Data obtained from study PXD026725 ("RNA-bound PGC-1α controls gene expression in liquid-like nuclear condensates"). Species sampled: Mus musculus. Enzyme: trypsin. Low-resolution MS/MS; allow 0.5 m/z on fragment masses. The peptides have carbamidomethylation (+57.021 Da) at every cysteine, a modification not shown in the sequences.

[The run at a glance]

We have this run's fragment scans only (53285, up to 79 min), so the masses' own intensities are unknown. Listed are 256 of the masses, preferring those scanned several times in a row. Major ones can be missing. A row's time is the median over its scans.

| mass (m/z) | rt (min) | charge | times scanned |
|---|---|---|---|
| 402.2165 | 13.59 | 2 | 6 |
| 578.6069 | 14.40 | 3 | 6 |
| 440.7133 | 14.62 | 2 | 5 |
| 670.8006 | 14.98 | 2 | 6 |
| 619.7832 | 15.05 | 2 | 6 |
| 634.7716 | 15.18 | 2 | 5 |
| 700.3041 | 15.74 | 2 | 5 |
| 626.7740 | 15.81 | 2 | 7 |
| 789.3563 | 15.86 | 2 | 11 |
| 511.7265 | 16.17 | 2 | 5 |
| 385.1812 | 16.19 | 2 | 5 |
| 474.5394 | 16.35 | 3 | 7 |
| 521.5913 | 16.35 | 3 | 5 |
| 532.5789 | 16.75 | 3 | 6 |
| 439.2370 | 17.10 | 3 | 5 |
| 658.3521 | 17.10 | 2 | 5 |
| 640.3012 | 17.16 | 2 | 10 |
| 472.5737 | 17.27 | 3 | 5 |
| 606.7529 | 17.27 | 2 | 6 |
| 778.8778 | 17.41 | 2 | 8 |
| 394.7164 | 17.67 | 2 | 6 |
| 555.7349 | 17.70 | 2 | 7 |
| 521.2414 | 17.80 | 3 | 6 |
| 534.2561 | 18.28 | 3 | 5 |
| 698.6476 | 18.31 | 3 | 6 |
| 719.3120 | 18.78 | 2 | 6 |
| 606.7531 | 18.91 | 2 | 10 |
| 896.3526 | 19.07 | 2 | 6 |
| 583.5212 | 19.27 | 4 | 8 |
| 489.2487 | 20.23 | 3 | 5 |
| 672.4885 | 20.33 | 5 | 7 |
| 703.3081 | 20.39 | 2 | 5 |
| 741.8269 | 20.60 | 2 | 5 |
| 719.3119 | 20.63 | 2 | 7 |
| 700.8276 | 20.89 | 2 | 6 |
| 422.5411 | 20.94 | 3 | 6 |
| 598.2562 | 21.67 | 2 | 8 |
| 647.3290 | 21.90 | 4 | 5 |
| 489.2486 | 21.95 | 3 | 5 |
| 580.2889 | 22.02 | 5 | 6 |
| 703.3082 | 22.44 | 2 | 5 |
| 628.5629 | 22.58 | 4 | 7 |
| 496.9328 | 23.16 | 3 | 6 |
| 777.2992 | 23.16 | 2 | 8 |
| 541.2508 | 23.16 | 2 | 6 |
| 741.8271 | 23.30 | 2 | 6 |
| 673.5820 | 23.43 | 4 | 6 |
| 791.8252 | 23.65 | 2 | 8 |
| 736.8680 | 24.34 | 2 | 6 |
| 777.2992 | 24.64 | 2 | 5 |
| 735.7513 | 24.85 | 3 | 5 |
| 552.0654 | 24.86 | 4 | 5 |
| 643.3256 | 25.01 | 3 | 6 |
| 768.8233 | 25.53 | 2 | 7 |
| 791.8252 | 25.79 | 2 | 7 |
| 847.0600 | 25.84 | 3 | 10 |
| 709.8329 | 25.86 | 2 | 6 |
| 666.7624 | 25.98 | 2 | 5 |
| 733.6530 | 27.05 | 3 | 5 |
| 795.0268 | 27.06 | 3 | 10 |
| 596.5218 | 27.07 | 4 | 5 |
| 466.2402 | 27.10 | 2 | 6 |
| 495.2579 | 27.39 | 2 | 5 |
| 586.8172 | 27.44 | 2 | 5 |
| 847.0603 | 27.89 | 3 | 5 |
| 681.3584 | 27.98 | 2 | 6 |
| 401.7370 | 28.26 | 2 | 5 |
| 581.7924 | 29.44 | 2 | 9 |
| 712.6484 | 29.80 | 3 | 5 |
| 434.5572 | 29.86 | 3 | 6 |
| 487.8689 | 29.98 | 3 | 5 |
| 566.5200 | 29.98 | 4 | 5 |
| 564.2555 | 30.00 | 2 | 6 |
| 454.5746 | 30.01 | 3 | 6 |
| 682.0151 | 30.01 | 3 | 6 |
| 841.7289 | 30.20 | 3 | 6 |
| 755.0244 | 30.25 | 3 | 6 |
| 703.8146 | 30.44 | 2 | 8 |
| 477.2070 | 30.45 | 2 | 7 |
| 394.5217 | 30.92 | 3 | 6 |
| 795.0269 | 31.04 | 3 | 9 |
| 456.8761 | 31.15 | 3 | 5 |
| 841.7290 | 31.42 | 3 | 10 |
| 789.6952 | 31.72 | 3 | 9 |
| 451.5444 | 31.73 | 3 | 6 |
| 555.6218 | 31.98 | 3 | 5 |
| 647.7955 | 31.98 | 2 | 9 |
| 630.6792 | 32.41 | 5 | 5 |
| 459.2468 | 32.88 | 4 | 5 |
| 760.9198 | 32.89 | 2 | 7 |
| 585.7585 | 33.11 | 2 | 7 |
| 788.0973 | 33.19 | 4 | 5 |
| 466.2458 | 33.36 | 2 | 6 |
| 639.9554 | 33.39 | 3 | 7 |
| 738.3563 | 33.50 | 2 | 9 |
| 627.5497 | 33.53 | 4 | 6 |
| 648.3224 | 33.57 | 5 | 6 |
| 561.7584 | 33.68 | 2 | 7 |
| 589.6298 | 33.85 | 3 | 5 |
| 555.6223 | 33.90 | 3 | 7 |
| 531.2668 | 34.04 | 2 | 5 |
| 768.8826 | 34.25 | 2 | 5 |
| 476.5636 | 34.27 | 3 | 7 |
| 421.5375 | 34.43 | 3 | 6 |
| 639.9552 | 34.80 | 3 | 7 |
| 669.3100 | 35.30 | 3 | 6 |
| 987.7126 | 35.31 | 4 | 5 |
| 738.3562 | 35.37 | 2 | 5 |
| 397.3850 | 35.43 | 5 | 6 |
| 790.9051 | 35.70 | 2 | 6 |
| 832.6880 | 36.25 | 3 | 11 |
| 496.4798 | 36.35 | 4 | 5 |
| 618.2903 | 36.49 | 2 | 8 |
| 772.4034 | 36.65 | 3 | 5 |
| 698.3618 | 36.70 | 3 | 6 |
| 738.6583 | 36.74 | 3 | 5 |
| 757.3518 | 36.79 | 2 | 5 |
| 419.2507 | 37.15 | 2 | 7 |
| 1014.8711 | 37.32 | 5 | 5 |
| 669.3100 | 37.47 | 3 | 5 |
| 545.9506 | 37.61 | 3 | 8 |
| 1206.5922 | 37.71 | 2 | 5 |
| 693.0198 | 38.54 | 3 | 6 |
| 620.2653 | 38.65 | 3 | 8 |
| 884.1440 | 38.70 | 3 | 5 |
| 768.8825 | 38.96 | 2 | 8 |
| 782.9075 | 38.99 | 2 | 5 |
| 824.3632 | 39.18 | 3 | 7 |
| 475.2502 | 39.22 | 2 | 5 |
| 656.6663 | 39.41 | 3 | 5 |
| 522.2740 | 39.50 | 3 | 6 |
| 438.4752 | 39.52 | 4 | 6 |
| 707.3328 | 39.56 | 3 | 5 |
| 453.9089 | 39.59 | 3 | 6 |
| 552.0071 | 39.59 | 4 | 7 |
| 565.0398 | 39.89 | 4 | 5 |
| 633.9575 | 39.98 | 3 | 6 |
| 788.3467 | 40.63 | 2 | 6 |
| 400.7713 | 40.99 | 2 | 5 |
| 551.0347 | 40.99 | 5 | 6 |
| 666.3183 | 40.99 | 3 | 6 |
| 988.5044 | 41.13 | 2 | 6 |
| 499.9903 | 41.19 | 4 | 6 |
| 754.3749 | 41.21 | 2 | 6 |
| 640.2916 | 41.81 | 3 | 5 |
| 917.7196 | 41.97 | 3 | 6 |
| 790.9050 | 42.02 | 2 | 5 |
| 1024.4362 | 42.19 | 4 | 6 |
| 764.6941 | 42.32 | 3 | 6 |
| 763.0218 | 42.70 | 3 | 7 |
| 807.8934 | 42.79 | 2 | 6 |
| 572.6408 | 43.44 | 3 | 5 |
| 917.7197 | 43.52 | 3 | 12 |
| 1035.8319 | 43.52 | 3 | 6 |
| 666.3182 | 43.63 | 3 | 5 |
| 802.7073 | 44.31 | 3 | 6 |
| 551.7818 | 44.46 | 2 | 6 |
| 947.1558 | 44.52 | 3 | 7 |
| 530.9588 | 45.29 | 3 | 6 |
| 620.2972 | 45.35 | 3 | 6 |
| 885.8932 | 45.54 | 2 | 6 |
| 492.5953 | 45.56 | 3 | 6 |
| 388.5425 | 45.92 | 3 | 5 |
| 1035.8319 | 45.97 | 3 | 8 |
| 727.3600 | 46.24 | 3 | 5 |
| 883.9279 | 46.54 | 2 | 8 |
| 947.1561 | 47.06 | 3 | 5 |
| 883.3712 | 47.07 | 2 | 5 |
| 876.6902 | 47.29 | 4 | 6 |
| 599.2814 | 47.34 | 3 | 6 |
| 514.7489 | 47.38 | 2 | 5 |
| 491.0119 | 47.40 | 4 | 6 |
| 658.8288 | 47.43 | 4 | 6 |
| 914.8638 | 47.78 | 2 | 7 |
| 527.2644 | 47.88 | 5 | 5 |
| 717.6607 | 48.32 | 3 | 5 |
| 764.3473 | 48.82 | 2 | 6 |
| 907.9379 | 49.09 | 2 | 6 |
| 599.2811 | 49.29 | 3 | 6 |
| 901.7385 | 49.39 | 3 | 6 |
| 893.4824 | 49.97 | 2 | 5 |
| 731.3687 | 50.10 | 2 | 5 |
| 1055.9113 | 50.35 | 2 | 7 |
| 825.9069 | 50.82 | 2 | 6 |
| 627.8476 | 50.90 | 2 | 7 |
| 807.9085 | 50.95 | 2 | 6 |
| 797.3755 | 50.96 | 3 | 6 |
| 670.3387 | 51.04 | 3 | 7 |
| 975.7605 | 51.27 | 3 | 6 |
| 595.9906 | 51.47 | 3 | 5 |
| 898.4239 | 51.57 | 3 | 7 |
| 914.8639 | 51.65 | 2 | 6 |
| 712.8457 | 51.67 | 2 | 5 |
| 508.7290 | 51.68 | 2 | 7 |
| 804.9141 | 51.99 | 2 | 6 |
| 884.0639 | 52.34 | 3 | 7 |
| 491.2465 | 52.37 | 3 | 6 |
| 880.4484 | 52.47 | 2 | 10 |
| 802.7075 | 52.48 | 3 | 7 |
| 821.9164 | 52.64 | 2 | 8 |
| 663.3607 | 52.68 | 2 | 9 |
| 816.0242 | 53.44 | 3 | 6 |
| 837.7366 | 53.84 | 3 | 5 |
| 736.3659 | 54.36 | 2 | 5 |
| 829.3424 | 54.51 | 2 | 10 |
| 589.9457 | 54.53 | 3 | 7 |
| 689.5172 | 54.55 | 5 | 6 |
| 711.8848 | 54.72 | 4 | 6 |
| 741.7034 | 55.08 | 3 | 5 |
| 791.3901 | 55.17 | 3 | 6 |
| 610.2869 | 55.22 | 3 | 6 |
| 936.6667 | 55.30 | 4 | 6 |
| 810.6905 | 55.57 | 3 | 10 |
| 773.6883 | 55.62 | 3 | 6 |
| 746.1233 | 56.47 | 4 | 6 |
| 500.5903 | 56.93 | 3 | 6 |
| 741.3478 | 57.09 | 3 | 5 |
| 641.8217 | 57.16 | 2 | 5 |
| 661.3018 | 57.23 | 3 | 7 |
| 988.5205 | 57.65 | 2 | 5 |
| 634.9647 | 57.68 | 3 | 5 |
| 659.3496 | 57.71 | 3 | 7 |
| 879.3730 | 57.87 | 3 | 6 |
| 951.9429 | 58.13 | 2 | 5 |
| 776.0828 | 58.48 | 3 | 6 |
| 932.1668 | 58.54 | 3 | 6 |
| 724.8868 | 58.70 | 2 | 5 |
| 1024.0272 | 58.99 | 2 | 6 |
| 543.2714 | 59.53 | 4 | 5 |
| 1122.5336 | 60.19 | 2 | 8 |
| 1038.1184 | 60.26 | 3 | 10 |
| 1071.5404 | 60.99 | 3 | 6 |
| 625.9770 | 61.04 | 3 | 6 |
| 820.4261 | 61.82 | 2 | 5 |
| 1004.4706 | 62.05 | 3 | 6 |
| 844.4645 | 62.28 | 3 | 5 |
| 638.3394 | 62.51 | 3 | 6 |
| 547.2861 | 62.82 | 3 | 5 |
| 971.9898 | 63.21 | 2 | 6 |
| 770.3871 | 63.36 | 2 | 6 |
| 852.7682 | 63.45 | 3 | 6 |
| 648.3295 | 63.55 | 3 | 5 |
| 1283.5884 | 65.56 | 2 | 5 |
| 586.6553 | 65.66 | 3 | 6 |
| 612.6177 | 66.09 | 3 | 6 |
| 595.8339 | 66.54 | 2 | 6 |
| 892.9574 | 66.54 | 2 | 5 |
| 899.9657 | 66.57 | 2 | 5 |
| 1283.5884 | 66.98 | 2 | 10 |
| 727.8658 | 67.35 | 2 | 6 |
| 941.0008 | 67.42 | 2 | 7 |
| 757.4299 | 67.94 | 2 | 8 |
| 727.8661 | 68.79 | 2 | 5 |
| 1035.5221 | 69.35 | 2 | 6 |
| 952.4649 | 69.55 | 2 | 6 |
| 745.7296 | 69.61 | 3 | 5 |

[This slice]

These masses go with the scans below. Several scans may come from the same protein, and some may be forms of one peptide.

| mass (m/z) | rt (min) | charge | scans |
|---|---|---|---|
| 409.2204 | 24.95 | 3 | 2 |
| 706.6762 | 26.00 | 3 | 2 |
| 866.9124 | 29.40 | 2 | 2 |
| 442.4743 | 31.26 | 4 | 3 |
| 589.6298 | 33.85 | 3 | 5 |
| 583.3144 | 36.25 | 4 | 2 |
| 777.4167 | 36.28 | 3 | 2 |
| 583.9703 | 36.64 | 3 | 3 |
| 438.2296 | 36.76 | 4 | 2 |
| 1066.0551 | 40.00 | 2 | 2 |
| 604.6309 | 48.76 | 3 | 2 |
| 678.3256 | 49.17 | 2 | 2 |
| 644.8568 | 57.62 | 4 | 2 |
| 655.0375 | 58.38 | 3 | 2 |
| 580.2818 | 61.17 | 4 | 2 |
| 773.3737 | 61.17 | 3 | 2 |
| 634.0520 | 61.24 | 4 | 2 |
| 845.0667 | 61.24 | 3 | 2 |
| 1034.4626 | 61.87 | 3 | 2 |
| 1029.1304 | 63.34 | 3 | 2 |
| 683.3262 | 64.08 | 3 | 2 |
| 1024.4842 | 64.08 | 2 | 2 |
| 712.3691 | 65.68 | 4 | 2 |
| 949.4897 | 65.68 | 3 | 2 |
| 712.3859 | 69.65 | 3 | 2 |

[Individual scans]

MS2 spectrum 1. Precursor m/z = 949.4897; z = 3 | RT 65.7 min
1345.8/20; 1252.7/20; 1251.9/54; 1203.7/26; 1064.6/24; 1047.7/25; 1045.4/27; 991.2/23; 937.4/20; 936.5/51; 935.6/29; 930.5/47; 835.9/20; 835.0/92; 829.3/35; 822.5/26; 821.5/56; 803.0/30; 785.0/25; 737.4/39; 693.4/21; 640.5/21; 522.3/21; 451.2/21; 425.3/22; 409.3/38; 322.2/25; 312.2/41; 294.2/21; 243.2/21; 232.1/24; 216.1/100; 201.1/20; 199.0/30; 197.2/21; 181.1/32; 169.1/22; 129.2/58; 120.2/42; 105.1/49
Assigned peaks: y2 = 322.2, y3 = 451.2, y5 = 693.4, y6 = 821.5, y7 = 936.5, y8 = 1064.6, y16^2 = 991.2, y17^2 = 1047.7, y18^3 = 737.4, y21^2 = 1251.9, b2 = 216.1, b12^2 = 640.5, b15^2 = 835.0, b4-NH3 = 425.3, b5-NH3 = 522.3, b9-H2O = 935.6, imm(F) = 120.2, y6 13C = 822.5, y7 13C = 937.4
Ranked matches:
1. SQEPPVDLSKVVIEFNKDQLEEFR (confidence 99%)

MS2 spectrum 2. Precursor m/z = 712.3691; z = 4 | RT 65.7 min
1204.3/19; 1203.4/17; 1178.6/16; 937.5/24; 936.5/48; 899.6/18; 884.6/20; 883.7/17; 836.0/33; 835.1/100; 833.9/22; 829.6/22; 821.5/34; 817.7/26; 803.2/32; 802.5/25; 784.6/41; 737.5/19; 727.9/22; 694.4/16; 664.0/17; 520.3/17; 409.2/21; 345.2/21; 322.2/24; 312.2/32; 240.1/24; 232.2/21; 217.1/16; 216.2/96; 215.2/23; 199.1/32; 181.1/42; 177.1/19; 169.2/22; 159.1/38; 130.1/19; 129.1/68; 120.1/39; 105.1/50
Same neutral mass as scan 1, in a different charge state and at about the same time. Recurring here: scan 1's b2, b15^2, y2, y6 and y7.
Assigned peaks: y2 = 322.2, y6 = 821.5, y7 = 936.5, y9 = 1178.6, y11^2 = 727.9, y12^2 = 784.6, y13^2 = 833.9, y14^2 = 883.7, y20^2 = 1203.4, y20^3 = 802.5, b2 = 216.2, b3 = 345.2, b15^2 = 835.1, b2-NH3 = 199.1, imm(F) = 120.1, y7 13C = 937.5
Ranked matches:
1. SQEPPVDLSKVVIEFNKDQLEEFR (confidence 99%)

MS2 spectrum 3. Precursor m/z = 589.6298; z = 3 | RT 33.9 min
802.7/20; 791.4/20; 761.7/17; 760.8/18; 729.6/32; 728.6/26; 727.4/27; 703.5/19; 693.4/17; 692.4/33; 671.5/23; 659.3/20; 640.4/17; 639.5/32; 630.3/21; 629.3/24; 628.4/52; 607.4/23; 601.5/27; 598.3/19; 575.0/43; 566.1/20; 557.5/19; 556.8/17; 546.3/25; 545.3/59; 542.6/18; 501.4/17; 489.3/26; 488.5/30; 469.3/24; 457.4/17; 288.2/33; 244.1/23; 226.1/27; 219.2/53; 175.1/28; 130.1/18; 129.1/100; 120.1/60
Assigned peaks: y1 = 175.1, y2 = 288.2, y5 = 545.3, y6 = 692.4, y11^2 = 575.0, y12^2 = 639.5, y13^2 = 703.5, y14^2 = 760.8, y15^3 = 556.8, b6-NH3 = 659.3, a2 = 219.2, y7 or b7 = 791.4, imm(F) = 120.1, y6 13C = 693.4
Ranked matches:
1. VFDKEGN[Deamidated]GKVM[Oxidation]GAELR (confidence 85%)

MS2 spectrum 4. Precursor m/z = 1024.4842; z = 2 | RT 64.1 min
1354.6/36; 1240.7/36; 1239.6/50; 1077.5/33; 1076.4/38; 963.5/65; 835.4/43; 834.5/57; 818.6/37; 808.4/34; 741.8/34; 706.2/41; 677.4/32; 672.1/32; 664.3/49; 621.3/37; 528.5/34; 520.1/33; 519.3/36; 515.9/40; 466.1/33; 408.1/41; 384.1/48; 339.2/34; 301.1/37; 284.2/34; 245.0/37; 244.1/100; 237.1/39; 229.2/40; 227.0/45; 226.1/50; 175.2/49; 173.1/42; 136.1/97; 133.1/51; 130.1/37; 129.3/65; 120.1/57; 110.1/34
Assigned peaks: y5 = 664.3, y7 = 834.5, y8 = 963.5, y9 = 1076.4, y10 = 1239.6, y11 = 1354.6, b2 = 244.1, b3 = 301.1, b2-H2O = 226.1, b4-H2O = 384.1, imm(F) = 120.1, imm(Y) = 136.1, y9 13C = 1077.5, y10 13C = 1240.7
Ranked matches:
1. DQGTYEDYLEGLRVFDK (confidence 99%)

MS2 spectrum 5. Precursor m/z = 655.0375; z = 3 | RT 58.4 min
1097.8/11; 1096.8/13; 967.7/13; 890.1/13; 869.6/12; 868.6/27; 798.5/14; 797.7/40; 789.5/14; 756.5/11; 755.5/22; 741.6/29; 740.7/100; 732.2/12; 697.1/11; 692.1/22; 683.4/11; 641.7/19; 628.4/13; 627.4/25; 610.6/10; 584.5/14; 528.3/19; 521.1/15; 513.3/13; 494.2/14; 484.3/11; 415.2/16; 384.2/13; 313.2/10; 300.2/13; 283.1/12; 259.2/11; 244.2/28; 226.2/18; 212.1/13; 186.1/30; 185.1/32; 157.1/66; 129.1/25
Assigned peaks: y2 = 244.2, y4 = 415.2, y5 = 528.3, y6 = 627.4, y7 = 755.5, y8 = 868.6, y9 = 967.7, y10 = 1096.8, y11^2 = 584.5, y12^2 = 641.7, y13^2 = 692.1, y14^2 = 740.7, y14^3 = 494.2, y15^2 = 797.7, y17^2 = 890.1, b2 = 185.1, b5 = 484.3, y1-H2O = 129.1, y2-H2O = 226.2, a2 = 157.1, y6 13C = 628.4, y7 13C = 756.5, y8 13C = 869.6
Ranked matches:
1. ALGQNPTNAEVLKVLGNPK (confidence 99%)

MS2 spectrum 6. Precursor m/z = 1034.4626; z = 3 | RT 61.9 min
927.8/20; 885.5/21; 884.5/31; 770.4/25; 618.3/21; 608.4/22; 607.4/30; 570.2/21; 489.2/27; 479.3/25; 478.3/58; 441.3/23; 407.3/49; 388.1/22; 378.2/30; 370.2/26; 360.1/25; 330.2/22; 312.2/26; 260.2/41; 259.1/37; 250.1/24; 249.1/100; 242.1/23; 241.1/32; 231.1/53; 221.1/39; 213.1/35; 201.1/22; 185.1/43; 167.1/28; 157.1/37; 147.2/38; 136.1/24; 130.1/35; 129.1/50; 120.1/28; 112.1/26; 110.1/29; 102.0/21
Assigned peaks: y1 = 147.2, y2 = 260.2, y3 = 407.3, y4 = 478.3, y5 = 607.4, y6 = 770.4, y7 = 884.5, y16^2 = 927.8, b2 = 249.1, b3 = 378.2, y1-H2O = 129.1, b2-H2O = 231.1, b3-H2O = 360.1, b4-H2O = 489.2, b5-H2O = 618.3, a2 = 221.1, imm(H) = 110.1, imm(F) = 120.1, imm(Y) = 136.1, y4 13C = 479.3, y7 13C = 885.5
Ranked matches:
1. M[Oxidation]TEEEVETVLAGHEDSNGCINYEAFLK (confidence 90%)

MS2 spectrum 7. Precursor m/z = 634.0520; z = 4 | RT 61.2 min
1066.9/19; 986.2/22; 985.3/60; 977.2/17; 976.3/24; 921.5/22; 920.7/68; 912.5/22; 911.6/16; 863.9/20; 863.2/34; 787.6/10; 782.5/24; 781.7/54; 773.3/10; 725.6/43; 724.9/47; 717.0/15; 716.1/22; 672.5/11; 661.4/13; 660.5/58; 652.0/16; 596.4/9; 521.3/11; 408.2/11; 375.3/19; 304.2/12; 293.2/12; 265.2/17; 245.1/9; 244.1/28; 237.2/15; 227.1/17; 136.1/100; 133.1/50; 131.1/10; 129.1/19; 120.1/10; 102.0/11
Assigned peaks: y4 = 375.3, y12^2 = 660.5, y13^2 = 724.9, y14^2 = 781.7, y14^3 = 521.3, y15^2 = 863.2, y16^2 = 920.7, y17^2 = 985.3, y18^2 = 1066.9, b2 = 244.1, y1-H2O = 129.1, y16-H2O^2 = 911.6, b2-NH3 = 227.1, imm(F) = 120.1, imm(Y) = 136.1
Ranked matches:
1. DQGTYEDYLEGLRVFDKEGNGK (confidence 90%)

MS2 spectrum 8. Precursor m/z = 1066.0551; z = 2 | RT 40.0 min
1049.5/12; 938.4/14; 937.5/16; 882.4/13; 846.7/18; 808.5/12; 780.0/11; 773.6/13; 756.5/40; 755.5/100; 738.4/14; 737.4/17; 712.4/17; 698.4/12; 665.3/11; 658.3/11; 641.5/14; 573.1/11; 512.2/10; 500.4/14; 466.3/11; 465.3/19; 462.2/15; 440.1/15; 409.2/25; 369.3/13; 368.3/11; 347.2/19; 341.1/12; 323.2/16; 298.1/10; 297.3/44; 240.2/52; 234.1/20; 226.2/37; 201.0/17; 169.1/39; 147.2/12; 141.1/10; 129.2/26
Assigned peaks: y1 = 147.2, y2 = 234.1, y3 = 347.2, y4 = 462.2, y6 = 658.3, y7 = 755.5, y13^2 = 698.4, y17^2 = 882.4, b2 = 201.0, b3 = 298.1, b4 = 369.3, b5 = 440.1, b7 = 665.3, a4 = 341.1, y7-H2O or b15^2 = 737.4, y7 13C = 756.5
Ranked matches:
1. AEPAAPQAPAKSQEPPVDLSK (confidence 99%)

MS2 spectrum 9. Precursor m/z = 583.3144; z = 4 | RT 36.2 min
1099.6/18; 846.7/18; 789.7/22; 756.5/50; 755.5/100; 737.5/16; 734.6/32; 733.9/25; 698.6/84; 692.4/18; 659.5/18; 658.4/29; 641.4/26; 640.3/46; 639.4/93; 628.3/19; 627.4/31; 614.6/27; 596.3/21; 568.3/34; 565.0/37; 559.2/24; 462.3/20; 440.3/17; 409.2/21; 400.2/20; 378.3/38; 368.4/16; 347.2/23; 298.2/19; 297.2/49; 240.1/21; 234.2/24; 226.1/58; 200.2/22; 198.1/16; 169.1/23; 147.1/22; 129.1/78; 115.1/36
Compared with scan 8, the neutral mass is about 199.13 Da heavier. Shared peaks include scan 8's y1, y2, y3, y4, y6, y7 and y13^2. Shifted by that mass: that scan's b2 to 400.2 (b4 here), b4 to 568.3 (b6 here), b5 to 639.4 (b7 here).
Assigned peaks: y1 = 147.1, y2 = 234.2, y3 = 347.2, y4 = 462.3, y6 = 658.4, y7 = 755.5, y7^2 = 378.3, y10 = 1099.6, y11^2 = 614.6, y13^2 = 698.6, y14^2 = 733.9, y16^2 = 846.7, y16^3 = 565.0, b2 = 200.2, b4 = 400.2, b6 = 568.3, b7 = 639.4, b14^3 = 440.3, y1-H2O = 129.1, y7-H2O = 737.5, b7 13C = 640.3, y7 13C = 756.5
Ranked matches:
1. AKAEPAAPQAPAKSQEPPVDLSK (confidence 99%)

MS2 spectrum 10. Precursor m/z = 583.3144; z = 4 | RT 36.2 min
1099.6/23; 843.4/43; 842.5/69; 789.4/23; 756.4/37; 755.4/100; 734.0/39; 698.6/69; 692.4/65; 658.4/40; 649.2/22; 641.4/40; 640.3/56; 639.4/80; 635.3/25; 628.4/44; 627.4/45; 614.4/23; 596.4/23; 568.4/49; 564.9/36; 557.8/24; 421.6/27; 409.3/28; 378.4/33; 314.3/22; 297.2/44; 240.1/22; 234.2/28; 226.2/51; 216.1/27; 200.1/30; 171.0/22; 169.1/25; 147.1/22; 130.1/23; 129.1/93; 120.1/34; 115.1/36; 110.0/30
The same precursor as scan 9 and at about the same time. Recurring here: that scan's y6, y7, y7^2, y10, y11^2, y13^2, y14^2 and y16^3.
Assigned peaks: y1 = 147.1, y2 = 234.2, y6 = 658.4, y7 = 755.4, y7^2 = 378.4, y10 = 1099.6, y11^2 = 614.4, y13^2 = 698.6, y14^2 = 734.0, y16^3 = 564.9, b2 = 200.1, b6 = 568.4, b7 = 639.4, y1-H2O = 129.1, y2-H2O = 216.1, y7 13C = 756.4
Ranked matches:
1. AKAEPAAPQAPAKSQEPPVDLSK (confidence 99%)

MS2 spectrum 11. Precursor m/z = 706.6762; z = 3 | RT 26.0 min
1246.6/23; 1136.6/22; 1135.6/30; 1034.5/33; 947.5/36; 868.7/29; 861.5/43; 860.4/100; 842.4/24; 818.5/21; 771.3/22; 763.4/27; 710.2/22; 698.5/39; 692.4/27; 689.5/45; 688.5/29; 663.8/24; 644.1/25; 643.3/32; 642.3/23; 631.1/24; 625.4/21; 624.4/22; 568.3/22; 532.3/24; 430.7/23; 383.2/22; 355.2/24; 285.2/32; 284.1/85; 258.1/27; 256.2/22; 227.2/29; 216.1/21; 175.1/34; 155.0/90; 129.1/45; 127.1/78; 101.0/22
Assigned peaks: y4 = 532.3, y5 = 692.4, y6 = 763.4, y7 = 860.4, y7^2 = 430.7, y8 = 947.5, y9 = 1034.5, y10 = 1135.6, y10^2 = 568.3, y13^2 = 710.2, y16^2 = 868.7, b2 = 155.0, b3 = 284.1, b4 = 383.2, y1-H2O = 129.1, y2-H2O = 258.1, y7-H2O = 842.4, y11-NH3 = 1246.6, a2 = 127.1, a3 = 256.2, a4 = 355.2, y7 13C = 861.5, y10 13C = 1136.6
Ranked matches:
1. GPEVTSQGVQTSSPACKQEK (confidence 99%)

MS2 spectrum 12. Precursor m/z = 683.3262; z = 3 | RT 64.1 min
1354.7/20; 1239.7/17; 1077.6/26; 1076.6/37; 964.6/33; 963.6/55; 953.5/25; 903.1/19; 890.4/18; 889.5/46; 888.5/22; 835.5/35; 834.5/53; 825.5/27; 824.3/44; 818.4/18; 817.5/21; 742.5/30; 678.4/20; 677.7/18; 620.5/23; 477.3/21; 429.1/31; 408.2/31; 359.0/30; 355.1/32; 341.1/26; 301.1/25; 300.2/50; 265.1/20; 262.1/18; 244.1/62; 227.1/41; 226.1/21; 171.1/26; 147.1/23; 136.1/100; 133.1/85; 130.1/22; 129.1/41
Same neutral mass as scan 4, in a different charge state and at about the same time. The peaks in common include that scan's b2, y7, y8, y9, y10 and y11.
Assigned peaks: y1 = 147.1, y2 = 262.1, y7 = 834.5, y8 = 963.6, y9 = 1076.6, y10 = 1239.7, y10^2 = 620.5, y11 = 1354.7, y12^2 = 742.5, y13^2 = 824.3, y15^2 = 903.1, b2 = 244.1, y1-H2O = 129.1, y7-NH3 = 817.5, b2-H2O = 226.1, b2-NH3 = 227.1, imm(Y) = 136.1, y7 13C = 835.5, y8 13C = 964.6, y9 13C = 1077.6
Ranked matches:
1. DQGTYEDYLEGLRVFDK (confidence 99%)

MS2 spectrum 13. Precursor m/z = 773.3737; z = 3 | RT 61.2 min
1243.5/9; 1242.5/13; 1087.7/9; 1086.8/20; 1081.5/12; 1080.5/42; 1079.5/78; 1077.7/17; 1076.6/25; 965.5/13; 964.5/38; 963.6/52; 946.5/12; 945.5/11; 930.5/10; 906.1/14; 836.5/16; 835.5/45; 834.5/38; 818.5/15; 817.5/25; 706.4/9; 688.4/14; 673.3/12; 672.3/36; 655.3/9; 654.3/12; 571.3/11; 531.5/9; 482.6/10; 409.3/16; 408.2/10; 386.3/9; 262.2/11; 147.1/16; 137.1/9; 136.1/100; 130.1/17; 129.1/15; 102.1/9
Against scan 12, this peptide measures about 270.14 Da heavier. Shared peaks include that scan's y1, y2, y7, y8 and y9.
Assigned peaks: y1 = 147.1, y2 = 262.2, y3 = 409.3, y7 = 834.5, y8 = 963.6, y9 = 1076.6, b3 = 386.3, b5 = 571.3, b6 = 672.3, b7 = 835.5, b9 = 1079.5, b10 = 1242.5, b15^2 = 906.1, b18^2 = 1086.8, y1-H2O = 129.1, y1-NH3 = 130.1, y8-H2O = 945.5, b6-H2O = 654.3, b9-H2O^2 = 531.5, b8^2 or y8^2 = 482.6, y7-NH3 or b7-H2O = 817.5, imm(Y) = 136.1, b6 13C = 673.3, b7 13C = 836.5, y9 13C = 1077.7, b9 13C = 1080.5, b10 13C = 1243.5
Ranked matches:
1. NRDQGTYEDYLEGLRVFDK (confidence 99%)

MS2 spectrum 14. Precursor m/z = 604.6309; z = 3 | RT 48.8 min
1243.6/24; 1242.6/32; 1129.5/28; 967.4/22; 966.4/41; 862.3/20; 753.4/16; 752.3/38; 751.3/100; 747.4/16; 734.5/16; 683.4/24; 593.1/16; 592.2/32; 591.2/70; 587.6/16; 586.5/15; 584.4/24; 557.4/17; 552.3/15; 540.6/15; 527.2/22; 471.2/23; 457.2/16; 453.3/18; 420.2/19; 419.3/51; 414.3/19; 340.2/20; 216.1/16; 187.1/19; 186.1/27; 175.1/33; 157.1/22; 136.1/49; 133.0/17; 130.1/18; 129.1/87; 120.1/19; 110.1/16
Assigned peaks: y1 = 175.1, y3 = 419.3, y5 = 591.2, y6 = 751.3, y8 = 966.4, y9 = 1129.5, y10 = 1242.6, b2 = 157.1, b5 = 457.2, b7 = 683.4, y7-NH3 = 862.3, b6-H2O = 552.3, a2 = 129.1, imm(Y) = 136.1, y3 13C = 420.2, y5 13C = 592.2, y6 13C = 752.3, y8 13C = 967.4, y10 13C = 1243.6
Ranked matches:
1. VGDGKILYSQCGDLMR (confidence 99%)

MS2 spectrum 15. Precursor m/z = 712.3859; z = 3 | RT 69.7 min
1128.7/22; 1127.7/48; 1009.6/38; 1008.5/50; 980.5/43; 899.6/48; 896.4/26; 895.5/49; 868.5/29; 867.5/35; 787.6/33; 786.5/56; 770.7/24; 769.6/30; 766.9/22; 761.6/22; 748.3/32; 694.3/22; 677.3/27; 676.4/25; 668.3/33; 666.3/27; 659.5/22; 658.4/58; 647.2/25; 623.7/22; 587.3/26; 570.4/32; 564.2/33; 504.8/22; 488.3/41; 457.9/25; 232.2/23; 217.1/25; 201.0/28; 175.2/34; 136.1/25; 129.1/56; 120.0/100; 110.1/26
Assigned peaks: y1 = 175.2, y4 = 488.3, y5 = 587.3, y6 = 658.4, y7 = 786.5, y8 = 899.6, y10 = 1127.7, y10^2 = 564.2, y12^2 = 694.3, b6 = 748.3, b7 = 895.5, b8 = 1008.5, b8^2 = 504.8, b11-H2O^2 = 666.3, a1 = 129.1, a7 = 867.5, imm(F) = 120.0, y6 13C = 659.5, y7 13C = 787.6, b7 13C = 896.4, b8 13C = 1009.6, y10 13C = 1128.7
Ranked matches:
1. RVDFETFLPMLQAVAKNR (confidence 99%)

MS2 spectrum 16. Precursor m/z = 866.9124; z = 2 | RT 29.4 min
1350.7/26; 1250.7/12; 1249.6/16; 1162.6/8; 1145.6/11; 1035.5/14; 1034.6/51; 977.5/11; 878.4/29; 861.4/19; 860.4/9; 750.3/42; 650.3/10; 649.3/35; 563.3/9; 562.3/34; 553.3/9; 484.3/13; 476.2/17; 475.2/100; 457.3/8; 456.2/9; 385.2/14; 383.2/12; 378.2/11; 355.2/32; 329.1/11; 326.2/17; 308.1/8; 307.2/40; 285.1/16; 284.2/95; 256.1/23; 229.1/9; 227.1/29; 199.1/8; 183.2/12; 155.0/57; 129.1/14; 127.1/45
Compared with scan 11, this peptide measures about 385.20 Da lighter. Recurring here: scan 11's b2, b3 and b4. Shifted by that mass: scan 11's y5 to 307.2 (y2 here), y6 to 378.2 (y3 here), y7 to 475.2 (y4 here), y8 to 562.3 (y5 here), y9 to 649.3 (y6 here).
Assigned peaks: y2 = 307.2, y3 = 378.2, y4 = 475.2, y5 = 562.3, y6 = 649.3, y7 = 750.3, y8 = 878.4, y9 = 977.5, y10 = 1034.6, y11 = 1162.6, y12 = 1249.6, y13 = 1350.7, b2 = 155.0, b3 = 284.2, b4 = 383.2, b5 = 484.3, y1-H2O = 129.1, y8-H2O = 860.4, y8-NH3 = 861.4, y11-NH3 = 1145.6, b6-H2O = 553.3, a2 = 127.1, a3 = 256.1, a4 = 355.2, a5 = 456.2, y4 13C = 476.2, y5 13C = 563.3, y6 13C = 650.3, y10 13C = 1035.5, y12 13C = 1250.7
Ranked matches:
1. GPEVTSQGVQTSSPACK (confidence 99%)

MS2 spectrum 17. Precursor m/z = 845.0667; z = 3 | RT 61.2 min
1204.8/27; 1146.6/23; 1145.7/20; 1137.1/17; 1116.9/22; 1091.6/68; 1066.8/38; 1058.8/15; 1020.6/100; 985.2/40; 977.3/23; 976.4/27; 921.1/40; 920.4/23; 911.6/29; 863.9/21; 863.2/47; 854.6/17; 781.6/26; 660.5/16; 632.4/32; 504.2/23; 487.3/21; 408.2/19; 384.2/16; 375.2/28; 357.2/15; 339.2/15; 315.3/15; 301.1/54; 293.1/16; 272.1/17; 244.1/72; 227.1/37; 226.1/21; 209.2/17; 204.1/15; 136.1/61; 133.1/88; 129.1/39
The same neutral mass as scan 7, in a different charge state and at about the same time. The peaks in common include scan 7's b2, y4, y12^2, y14^2, y15^2, y16^2, y17^2 and y18^2.
Assigned peaks: y2 = 204.1, y4 = 375.2, y5 = 504.2, y6 = 632.4, y12^2 = 660.5, y14^2 = 781.6, y15^2 = 863.2, y16^2 = 920.4, y17^2 = 985.2, y18^2 = 1066.8, y19^2 = 1116.9, y20^2 = 1145.7, b2 = 244.1, b3 = 301.1, y1-H2O = 129.1, y4-H2O = 357.2, y16-H2O^2 = 911.6, b2-H2O = 226.1, b4-H2O = 384.2, imm(Y) = 136.1
Ranked matches:
1. DQGTYEDYLEGLRVFDKEGNGK (confidence 99%)

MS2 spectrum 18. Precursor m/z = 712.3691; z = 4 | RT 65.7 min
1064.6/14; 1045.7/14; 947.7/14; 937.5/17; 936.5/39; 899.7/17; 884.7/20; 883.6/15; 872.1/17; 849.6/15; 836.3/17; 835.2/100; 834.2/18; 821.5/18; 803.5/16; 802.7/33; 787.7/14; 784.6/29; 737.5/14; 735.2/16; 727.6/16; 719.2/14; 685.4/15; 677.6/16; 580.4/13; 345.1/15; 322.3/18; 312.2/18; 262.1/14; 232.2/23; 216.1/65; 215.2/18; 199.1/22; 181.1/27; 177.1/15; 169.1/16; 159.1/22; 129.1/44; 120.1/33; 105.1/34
Same precursor as scan 2 and at about the same time. The peaks in common include scan 2's b3, b15^2, y2, y6, y7, y12^2, y13^2 and y20^3.
Assigned peaks: y2 = 322.3, y4 = 580.4, y6 = 821.5, y7 = 936.5, y8 = 1064.6, y12^2 = 784.6, y13^2 = 834.2, y15^2 = 947.7, y18^3 = 737.5, y20^3 = 802.7, b2 = 216.1, b3 = 345.1, b15^2 = 835.2, b2-NH3 = 199.1, b7-H2O = 735.2, imm(F) = 120.1, y7 13C = 937.5
Ranked matches:
1. SQEPPVDLSKVVIEFNKDQLEEFR (confidence 99%)

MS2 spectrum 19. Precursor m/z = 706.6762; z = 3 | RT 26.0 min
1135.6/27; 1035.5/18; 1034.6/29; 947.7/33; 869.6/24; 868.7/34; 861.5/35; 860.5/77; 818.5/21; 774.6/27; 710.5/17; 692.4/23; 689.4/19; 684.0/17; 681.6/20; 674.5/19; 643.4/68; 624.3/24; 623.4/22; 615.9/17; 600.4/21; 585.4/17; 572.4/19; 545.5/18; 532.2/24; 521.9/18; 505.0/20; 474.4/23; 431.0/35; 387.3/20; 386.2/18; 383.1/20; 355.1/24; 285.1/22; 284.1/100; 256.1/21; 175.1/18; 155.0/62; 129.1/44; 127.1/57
Same precursor as scan 11 and at about the same time. Shared peaks include scan 11's y5, y7, y7^2, y8, y9, y10, y13^2 and y16^2.
Assigned peaks: y5 = 692.4, y7 = 860.5, y7^2 = 431.0, y8 = 947.7, y9 = 1034.6, y10 = 1135.6, y13^2 = 710.5, y14^2 = 774.6, y16^2 = 868.7, b2 = 155.0, b3 = 284.1, b4 = 383.1, y1-H2O = 129.1, y3-H2O = 386.2, y3-NH3 = 387.3, y11-H2O^2 = 623.4, a2 = 127.1, a3 = 256.1, y8^2 or y13^3 = 474.4, y7 13C = 861.5, y9 13C = 1035.5
Ranked matches:
1. GPEVTSQGVQTSSPACKQEK (confidence 99%)

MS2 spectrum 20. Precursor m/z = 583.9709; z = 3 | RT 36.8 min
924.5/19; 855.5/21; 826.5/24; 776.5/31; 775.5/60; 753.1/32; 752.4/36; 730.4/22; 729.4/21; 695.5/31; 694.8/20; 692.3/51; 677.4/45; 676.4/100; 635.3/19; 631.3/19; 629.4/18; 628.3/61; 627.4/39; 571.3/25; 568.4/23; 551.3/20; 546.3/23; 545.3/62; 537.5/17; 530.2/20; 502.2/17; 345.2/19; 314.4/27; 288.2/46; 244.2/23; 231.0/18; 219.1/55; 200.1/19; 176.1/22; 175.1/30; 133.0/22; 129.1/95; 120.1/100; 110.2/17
Against scan 3, the neutral mass is about 16.98 Da lighter. The peaks in common include scan 3's y1, y2 and y5. Moved by the same mass, divided by the ion's charge: that scan's y13^2 to 694.8, y14^2 to 752.4, y15^3 to 551.3.
Assigned peaks: y1 = 175.1, y2 = 288.2, y5 = 545.3, y7 = 775.5, y13^2 = 694.8, y14^2 = 752.4, y14^3 = 502.2, y15^3 = 551.3, a2 = 219.1, y6 or b6 = 676.4, imm(F) = 120.1, y5 13C = 546.3, y7 13C = 776.5
Ranked matches:
1. VFDKEGNGKVMGAELR (confidence 99%)

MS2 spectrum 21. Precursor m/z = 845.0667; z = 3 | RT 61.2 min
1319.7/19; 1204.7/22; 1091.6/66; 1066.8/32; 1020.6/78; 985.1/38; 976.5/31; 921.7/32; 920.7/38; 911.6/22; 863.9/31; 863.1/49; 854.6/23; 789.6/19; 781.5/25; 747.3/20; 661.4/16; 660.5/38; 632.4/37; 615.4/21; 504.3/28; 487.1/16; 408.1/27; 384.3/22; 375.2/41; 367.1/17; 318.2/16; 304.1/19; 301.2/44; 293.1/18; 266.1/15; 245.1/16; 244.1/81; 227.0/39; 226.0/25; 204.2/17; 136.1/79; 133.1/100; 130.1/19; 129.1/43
The same precursor as scan 17 and at about the same time. Recurring here: scan 17's y5, y6, y12^2, y14^2, y15^2, y16^2, y17^2 and y18^2.
Assigned peaks: y2 = 204.2, y3 = 318.2, y4 = 375.2, y5 = 504.3, y6 = 632.4, y7 = 747.3, y12 = 1319.7, y12^2 = 660.5, y14^2 = 781.5, y15^2 = 863.1, y16^2 = 920.7, y17^2 = 985.1, y18^2 = 1066.8, b2 = 244.1, b3 = 301.2, y1-H2O = 129.1, y6-NH3 = 615.4, y16-H2O^2 = 911.6, b2-H2O = 226.0, b4-H2O = 384.3, imm(Y) = 136.1
Ranked matches:
1. DQGTYEDYLEGLRVFDKEGNGK (confidence 99%)

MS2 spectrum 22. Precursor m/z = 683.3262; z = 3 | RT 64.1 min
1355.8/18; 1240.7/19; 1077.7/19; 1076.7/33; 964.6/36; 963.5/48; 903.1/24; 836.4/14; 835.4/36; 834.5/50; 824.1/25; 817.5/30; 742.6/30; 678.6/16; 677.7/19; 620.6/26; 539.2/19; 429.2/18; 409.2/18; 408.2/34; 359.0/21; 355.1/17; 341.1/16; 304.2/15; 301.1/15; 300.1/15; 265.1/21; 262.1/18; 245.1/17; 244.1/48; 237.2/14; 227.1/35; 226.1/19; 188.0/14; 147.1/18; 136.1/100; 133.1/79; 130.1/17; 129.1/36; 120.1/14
Same precursor as scan 12 and at about the same time. Shared peaks include that scan's y2, y7, y8, y9, y10^2, y12^2, y13^2 and y15^2.
Assigned peaks: y1 = 147.1, y2 = 262.1, y3 = 409.2, y7 = 834.5, y8 = 963.5, y9 = 1076.7, y9^2 = 539.2, y10^2 = 620.6, y12^2 = 742.6, y13^2 = 824.1, y15^2 = 903.1, b2 = 244.1, b3 = 301.1, y1-H2O = 129.1, y7-NH3 = 817.5, b2-H2O = 226.1, b2-NH3 = 227.1, imm(F) = 120.1, imm(Y) = 136.1, y8 13C = 964.6, y9 13C = 1077.7
Ranked matches:
1. DQGTYEDYLEGLRVFDK (confidence 99%)

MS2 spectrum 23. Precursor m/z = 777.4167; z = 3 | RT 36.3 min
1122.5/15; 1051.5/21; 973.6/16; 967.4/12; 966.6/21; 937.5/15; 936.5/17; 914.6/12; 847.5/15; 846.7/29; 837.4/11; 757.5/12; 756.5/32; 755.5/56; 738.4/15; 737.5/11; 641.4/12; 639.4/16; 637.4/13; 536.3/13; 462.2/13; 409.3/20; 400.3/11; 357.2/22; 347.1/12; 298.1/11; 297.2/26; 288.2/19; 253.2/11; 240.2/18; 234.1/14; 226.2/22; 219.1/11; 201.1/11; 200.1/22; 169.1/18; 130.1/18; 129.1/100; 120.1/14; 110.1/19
The same neutral mass as scan 9, at another charge and at about the same time. Recurring here: that scan's b2, b4, b7, y2, y3, y4, y7 and y16^2.
Assigned peaks: y2 = 234.1, y3 = 347.1, y4 = 462.2, y7 = 755.5, y16^2 = 846.7, b2 = 200.1, b4 = 400.3, b7 = 639.4, y1-H2O = 129.1, y7-H2O = 737.5, y7-NH3 = 738.4, b3-H2O = 253.2, y7 13C = 756.5
Ranked matches:
1. AKAEPAAPQAPAKSQEPPVDLSK (confidence 90%)

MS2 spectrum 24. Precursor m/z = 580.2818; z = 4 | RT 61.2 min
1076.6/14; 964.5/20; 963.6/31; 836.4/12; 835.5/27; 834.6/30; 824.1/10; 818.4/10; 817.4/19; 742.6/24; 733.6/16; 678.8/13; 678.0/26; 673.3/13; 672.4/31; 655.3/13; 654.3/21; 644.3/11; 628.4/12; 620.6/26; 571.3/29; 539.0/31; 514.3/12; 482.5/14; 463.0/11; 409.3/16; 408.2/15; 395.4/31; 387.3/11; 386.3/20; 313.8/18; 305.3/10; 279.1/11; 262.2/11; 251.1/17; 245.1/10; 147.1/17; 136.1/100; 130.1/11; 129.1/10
The same neutral mass as scan 13, in a different charge state and at about the same time. The peaks in common include scan 13's b5, b6, y1, y2, y3, y7, y8 and y9.
Assigned peaks: y1 = 147.1, y2 = 262.2, y3 = 409.3, y7 = 834.6, y8 = 963.6, y8^2 = 482.5, y9 = 1076.6, y9^2 = 539.0, y10^2 = 620.6, y11^2 = 678.0, y12^2 = 742.6, y13^2 = 824.1, b3 = 386.3, b4 = 514.3, b5 = 571.3, b6 = 672.4, y1-H2O = 129.1, y1-NH3 = 130.1, b6-H2O = 654.3, b7-H2O = 817.4, a6 = 644.3, imm(Y) = 136.1, b6 13C = 673.3
Ranked matches:
1. NRDQGTYEDYLEGLRVFDK (confidence 99%)

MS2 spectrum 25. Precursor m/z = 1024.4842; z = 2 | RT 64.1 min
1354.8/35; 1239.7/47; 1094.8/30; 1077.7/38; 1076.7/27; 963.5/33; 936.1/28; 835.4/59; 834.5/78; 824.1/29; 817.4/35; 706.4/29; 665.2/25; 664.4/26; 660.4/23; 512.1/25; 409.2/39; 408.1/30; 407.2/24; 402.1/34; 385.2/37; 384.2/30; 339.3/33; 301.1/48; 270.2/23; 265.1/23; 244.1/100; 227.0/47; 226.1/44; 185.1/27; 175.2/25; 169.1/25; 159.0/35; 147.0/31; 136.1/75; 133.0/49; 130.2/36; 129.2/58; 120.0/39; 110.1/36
The same precursor as scan 4 and at about the same time. The peaks in common include scan 4's b2, b3, y5, y7, y8, y9, y10 and y11.
Assigned peaks: y1 = 147.0, y3 = 409.2, y5 = 664.4, y7 = 834.5, y8 = 963.5, y9 = 1076.7, y10 = 1239.7, y11 = 1354.8, y13^2 = 824.1, b2 = 244.1, b3 = 301.1, b4 = 402.1, y1-H2O = 129.2, y7-NH3 = 817.4, b2-H2O = 226.1, b2-NH3 = 227.0, b4-H2O = 384.2, b4-NH3 = 385.2, imm(F) = 120.0, imm(Y) = 136.1
Ranked matches:
1. DQGTYEDYLEGLRVFDK (confidence 99%)

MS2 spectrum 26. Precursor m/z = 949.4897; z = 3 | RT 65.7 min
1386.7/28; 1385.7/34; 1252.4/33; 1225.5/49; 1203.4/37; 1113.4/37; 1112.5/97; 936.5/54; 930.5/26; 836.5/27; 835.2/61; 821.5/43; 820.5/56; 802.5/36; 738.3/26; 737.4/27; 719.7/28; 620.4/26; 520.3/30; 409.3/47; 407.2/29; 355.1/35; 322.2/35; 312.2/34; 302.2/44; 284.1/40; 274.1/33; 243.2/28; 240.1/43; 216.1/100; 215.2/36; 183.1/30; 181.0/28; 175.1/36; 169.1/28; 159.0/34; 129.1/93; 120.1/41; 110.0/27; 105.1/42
The same precursor as scan 1 and at about the same time. Recurring here: that scan's b2, b15^2, y2, y7 and y18^3.
Assigned peaks: y1 = 175.1, y2 = 322.2, y7 = 936.5, y18^3 = 737.4, y20^2 = 1203.4, y20^3 = 802.5, b2 = 216.1, b15^2 = 835.2, b6-H2O = 620.4, b22-H2O^3 = 836.5, imm(F) = 120.1
Ranked matches:
1. SQEPPVDLSKVVIEFNKDQLEEFR (confidence 90%)

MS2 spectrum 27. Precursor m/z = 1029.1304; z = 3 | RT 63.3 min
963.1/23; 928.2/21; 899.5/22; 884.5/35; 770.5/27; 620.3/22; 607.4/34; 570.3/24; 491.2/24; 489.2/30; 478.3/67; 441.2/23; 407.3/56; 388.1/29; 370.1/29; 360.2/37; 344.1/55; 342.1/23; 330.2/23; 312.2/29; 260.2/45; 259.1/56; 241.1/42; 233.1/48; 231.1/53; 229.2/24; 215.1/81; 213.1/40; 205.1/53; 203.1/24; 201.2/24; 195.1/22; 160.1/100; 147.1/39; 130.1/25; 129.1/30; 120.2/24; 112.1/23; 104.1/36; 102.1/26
Against scan 6, this peptide measures about 16.00 Da lighter. The peaks in common include scan 6's y1, y2, y3, y4, y5, y6 and y7. Moved by the same mass: scan 6's b2 to 233.1.
Assigned peaks: y1 = 147.1, y2 = 260.2, y3 = 407.3, y4 = 478.3, y5 = 607.4, y6 = 770.5, y7 = 884.5, y17^2 = 963.1, b2 = 233.1, b4 = 491.2, b5 = 620.3, y1-H2O = 129.1, b2-H2O = 215.1, b3-H2O = 344.1, a2 = 205.1, imm(M) = 104.1, imm(F) = 120.2
Ranked matches:
1. MTEEEVETVLAGHEDSNGCINYEAFLK (confidence 90%)

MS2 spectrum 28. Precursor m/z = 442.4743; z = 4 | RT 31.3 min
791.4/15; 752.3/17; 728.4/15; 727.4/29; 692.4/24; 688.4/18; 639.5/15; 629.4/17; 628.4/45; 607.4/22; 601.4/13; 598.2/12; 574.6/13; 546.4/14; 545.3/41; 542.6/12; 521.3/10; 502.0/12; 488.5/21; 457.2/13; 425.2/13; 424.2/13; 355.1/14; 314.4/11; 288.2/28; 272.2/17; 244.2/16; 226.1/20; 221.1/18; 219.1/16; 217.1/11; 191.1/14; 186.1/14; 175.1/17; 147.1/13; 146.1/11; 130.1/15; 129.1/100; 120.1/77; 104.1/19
Same neutral mass as scan 3, in a different charge state, but 3 min earlier. Recurring here: scan 3's y1, y2, y5, y6 and y12^2.
Assigned peaks: y1 = 175.1, y2 = 288.2, y5 = 545.3, y6 = 692.4, y12^2 = 639.5, b5-H2O = 601.4, a2 = 219.1, y7 or b7 = 791.4, imm(F) = 120.1
Ranked matches:
1. VFDKEGN[Deamidated]GKVM[Oxidation]GAELR (confidence 90%)

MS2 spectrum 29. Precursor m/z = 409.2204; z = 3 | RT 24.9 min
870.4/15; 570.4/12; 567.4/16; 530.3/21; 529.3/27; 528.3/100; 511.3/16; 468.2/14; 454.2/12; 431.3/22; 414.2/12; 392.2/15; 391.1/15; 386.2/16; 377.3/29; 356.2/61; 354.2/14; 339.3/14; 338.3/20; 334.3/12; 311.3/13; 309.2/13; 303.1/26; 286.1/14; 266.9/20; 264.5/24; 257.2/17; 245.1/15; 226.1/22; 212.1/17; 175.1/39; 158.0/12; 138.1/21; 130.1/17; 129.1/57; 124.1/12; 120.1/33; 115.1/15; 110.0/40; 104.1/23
Assigned peaks: y1 = 175.1, y2 = 303.1, y3 = 431.3, y4 = 528.3, y7 = 870.4, b2 = 129.1, b3 = 257.2, b4 = 356.2, b6 = 567.4, y2-NH3 = 286.1, y3-NH3 = 414.2, y4-NH3 = 511.3, b4-H2O = 338.3, imm(M) = 104.1, y4 13C = 529.3
Ranked matches:
1. AGKVPNMPQQR (confidence 99%)

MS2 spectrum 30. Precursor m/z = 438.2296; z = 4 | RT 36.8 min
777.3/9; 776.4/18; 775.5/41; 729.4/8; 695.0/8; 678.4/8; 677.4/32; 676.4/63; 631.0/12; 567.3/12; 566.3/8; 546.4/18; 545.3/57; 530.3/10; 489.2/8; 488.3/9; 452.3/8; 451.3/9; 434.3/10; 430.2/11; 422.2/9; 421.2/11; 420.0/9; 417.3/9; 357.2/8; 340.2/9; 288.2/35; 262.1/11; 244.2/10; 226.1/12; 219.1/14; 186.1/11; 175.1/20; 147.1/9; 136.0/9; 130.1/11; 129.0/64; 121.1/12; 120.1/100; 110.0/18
The same neutral mass as scan 20, at another charge and at about the same time. The peaks in common include scan 20's y1, y2, y5, y7 and y13^2.
Assigned peaks: y1 = 175.1, y2 = 288.2, y3 = 417.3, y4 = 488.3, y5 = 545.3, y7 = 775.5, y11^2 = 566.3, y12^2 = 631.0, y13^2 = 695.0, a2 = 219.1, y6 or b6 = 676.4, imm(F) = 120.1, y5 13C = 546.4, y7 13C = 776.4
Ranked matches:
1. VFDKEGNGKVMGAELR (confidence 99%)

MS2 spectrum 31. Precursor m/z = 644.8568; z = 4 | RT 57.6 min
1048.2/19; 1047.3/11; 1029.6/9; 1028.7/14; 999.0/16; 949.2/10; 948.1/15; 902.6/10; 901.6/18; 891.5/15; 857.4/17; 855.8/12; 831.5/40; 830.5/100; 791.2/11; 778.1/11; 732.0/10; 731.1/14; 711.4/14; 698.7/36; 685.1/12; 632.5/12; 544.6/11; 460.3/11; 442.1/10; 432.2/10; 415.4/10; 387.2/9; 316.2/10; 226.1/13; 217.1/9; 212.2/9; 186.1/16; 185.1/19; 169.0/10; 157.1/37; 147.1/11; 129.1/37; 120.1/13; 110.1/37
Compared with scan 5, the neutral mass is about 613.31 Da heavier. Shared peaks include that scan's b2. Moved by the same mass, divided by the ion's charge: that scan's y2 to 857.4 (y7 here), y4 to 1028.7 (y9 here), y11^2 to 891.5 (y16^2 here), y12^2 to 948.1 (y17^2 here), y13^2 to 999.0 (y18^2 here).
Assigned peaks: y1 = 147.1, y7 = 857.4, y9 = 1028.7, y12^2 = 685.1, y14^2 = 791.2, y15^2 = 855.8, y16^2 = 891.5, y17^2 = 948.1, y18^2 = 999.0, y19^2 = 1047.3, y19^3 = 698.7, b2 = 185.1, y1-H2O = 129.1, a2 = 157.1, y5 or y17^3 = 632.5, y9 13C = 1029.6
Ranked matches:
1. ALGQNPTNAEVLKVLGNPKNEELK (confidence 99%)

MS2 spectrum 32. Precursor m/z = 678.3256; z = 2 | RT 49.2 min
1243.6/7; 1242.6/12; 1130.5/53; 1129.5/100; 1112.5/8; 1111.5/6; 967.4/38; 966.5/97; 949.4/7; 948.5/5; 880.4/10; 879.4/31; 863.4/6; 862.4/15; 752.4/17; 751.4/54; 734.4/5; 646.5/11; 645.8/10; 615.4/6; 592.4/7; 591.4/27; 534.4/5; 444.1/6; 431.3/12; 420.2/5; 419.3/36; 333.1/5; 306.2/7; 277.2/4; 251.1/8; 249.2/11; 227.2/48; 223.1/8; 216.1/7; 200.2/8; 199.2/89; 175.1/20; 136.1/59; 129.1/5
Compared with scan 14, this peptide measures about 456.23 Da lighter. Shared peaks include scan 14's y1, y3, y5, y6, y8, y9 and y10. Shifted by that mass: scan 14's b7 to 227.2 (b2 here).
Assigned peaks: y1 = 175.1, y2 = 306.2, y3 = 419.3, y4 = 534.4, y5 = 591.4, y6 = 751.4, y7 = 879.4, y8 = 966.5, y9 = 1129.5, y10 = 1242.6, b2 = 227.2, y6-NH3 = 734.4, y7-NH3 = 862.4, y7-H2O^2 = 431.3, y8-H2O = 948.5, y8-NH3 = 949.4, y9-H2O = 1111.5, y9-NH3 = 1112.5, a2 = 199.2, imm(Y) = 136.1, y3 13C = 420.2, y5 13C = 592.4, y6 13C = 752.4, y7-NH3 13C = 863.4, y7 13C = 880.4, y8 13C = 967.4, y9 13C = 1130.5, y10 13C = 1243.6
Ranked matches:
1. ILYSQCGDLMR (confidence 99%)

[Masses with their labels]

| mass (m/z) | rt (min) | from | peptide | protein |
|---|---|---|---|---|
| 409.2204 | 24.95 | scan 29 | AGKVPNMPQQR | Atxn2 |
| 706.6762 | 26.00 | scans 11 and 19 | GPEVTSQGVQTSSPACKQEK | Atxn2 |
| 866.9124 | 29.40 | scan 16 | GPEVTSQGVQTSSPACK | Atxn2 |
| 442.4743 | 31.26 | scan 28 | VFDKEGN[Deamidated]GKVM[Oxidation]GAELR | Myl6b |
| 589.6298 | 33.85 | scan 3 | VFDKEGN[Deamidated]GKVM[Oxidation]GAELR | Myl6b |
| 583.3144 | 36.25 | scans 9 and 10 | AKAEPAAPQAPAKSQEPPVDLSK | Myl6b |
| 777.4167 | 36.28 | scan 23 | AKAEPAAPQAPAKSQEPPVDLSK | Myl6b |
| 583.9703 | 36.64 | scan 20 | VFDKEGNGKVMGAELR | Myl6b |
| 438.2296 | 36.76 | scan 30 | VFDKEGNGKVMGAELR | Myl6b |
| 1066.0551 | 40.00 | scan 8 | AEPAAPQAPAKSQEPPVDLSK | Myl6b |
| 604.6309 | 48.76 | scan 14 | VGDGKILYSQCGDLMR | Myl6b |
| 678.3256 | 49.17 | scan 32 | ILYSQCGDLMR | Myl6b |
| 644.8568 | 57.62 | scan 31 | ALGQNPTNAEVLKVLGNPKNEELK | Myl6b |
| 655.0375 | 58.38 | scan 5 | ALGQNPTNAEVLKVLGNPK | Myl6b (or a close relative) |
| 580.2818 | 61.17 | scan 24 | NRDQGTYEDYLEGLRVFDK | Myl6b |
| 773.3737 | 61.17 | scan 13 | NRDQGTYEDYLEGLRVFDK | Myl6b |
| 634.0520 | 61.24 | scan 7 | DQGTYEDYLEGLRVFDKEGNGK | Myl6b |
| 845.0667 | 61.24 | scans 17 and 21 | DQGTYEDYLEGLRVFDKEGNGK | Myl6b |
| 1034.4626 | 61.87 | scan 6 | M[Oxidation]TEEEVETVLAGHEDSNGCINYEAFLK | Myl6b |
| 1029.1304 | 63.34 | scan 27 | MTEEEVETVLAGHEDSNGCINYEAFLK | Myl6b |
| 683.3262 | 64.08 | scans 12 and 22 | DQGTYEDYLEGLRVFDK | Myl6b |
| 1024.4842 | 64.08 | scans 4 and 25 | DQGTYEDYLEGLRVFDK | Myl6b |
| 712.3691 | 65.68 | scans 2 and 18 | SQEPPVDLSKVVIEFNKDQLEEFR | Myl6b |
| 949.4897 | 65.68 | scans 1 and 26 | SQEPPVDLSKVVIEFNKDQLEEFR | Myl6b |
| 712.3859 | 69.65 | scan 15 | RVDFETFLPMLQAVAKNR | Myl6b |

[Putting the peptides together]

- Scans 1, 2, 3, 4, 5, 6, 7, 8, 9, 10, 12, 13, 14, 15, 17, 18, 20, 21, 22, 23, 24, 25, 26, 27, 28, 30, 31 and 32: 13 peptides of Myosin light chain 6B (Myl6b, Q8CI43). These scans cover residues 33-69, 78-117, 120-166 and 176-202 of its 207 residues. 1 of the peptides could also come from a close relative.
- Scans 11, 16, 19 and 29: 3 peptides of Ataxin-2 (Atxn2, O70305). These scans cover residues 848-867 and 970-980 of its 1285 residues.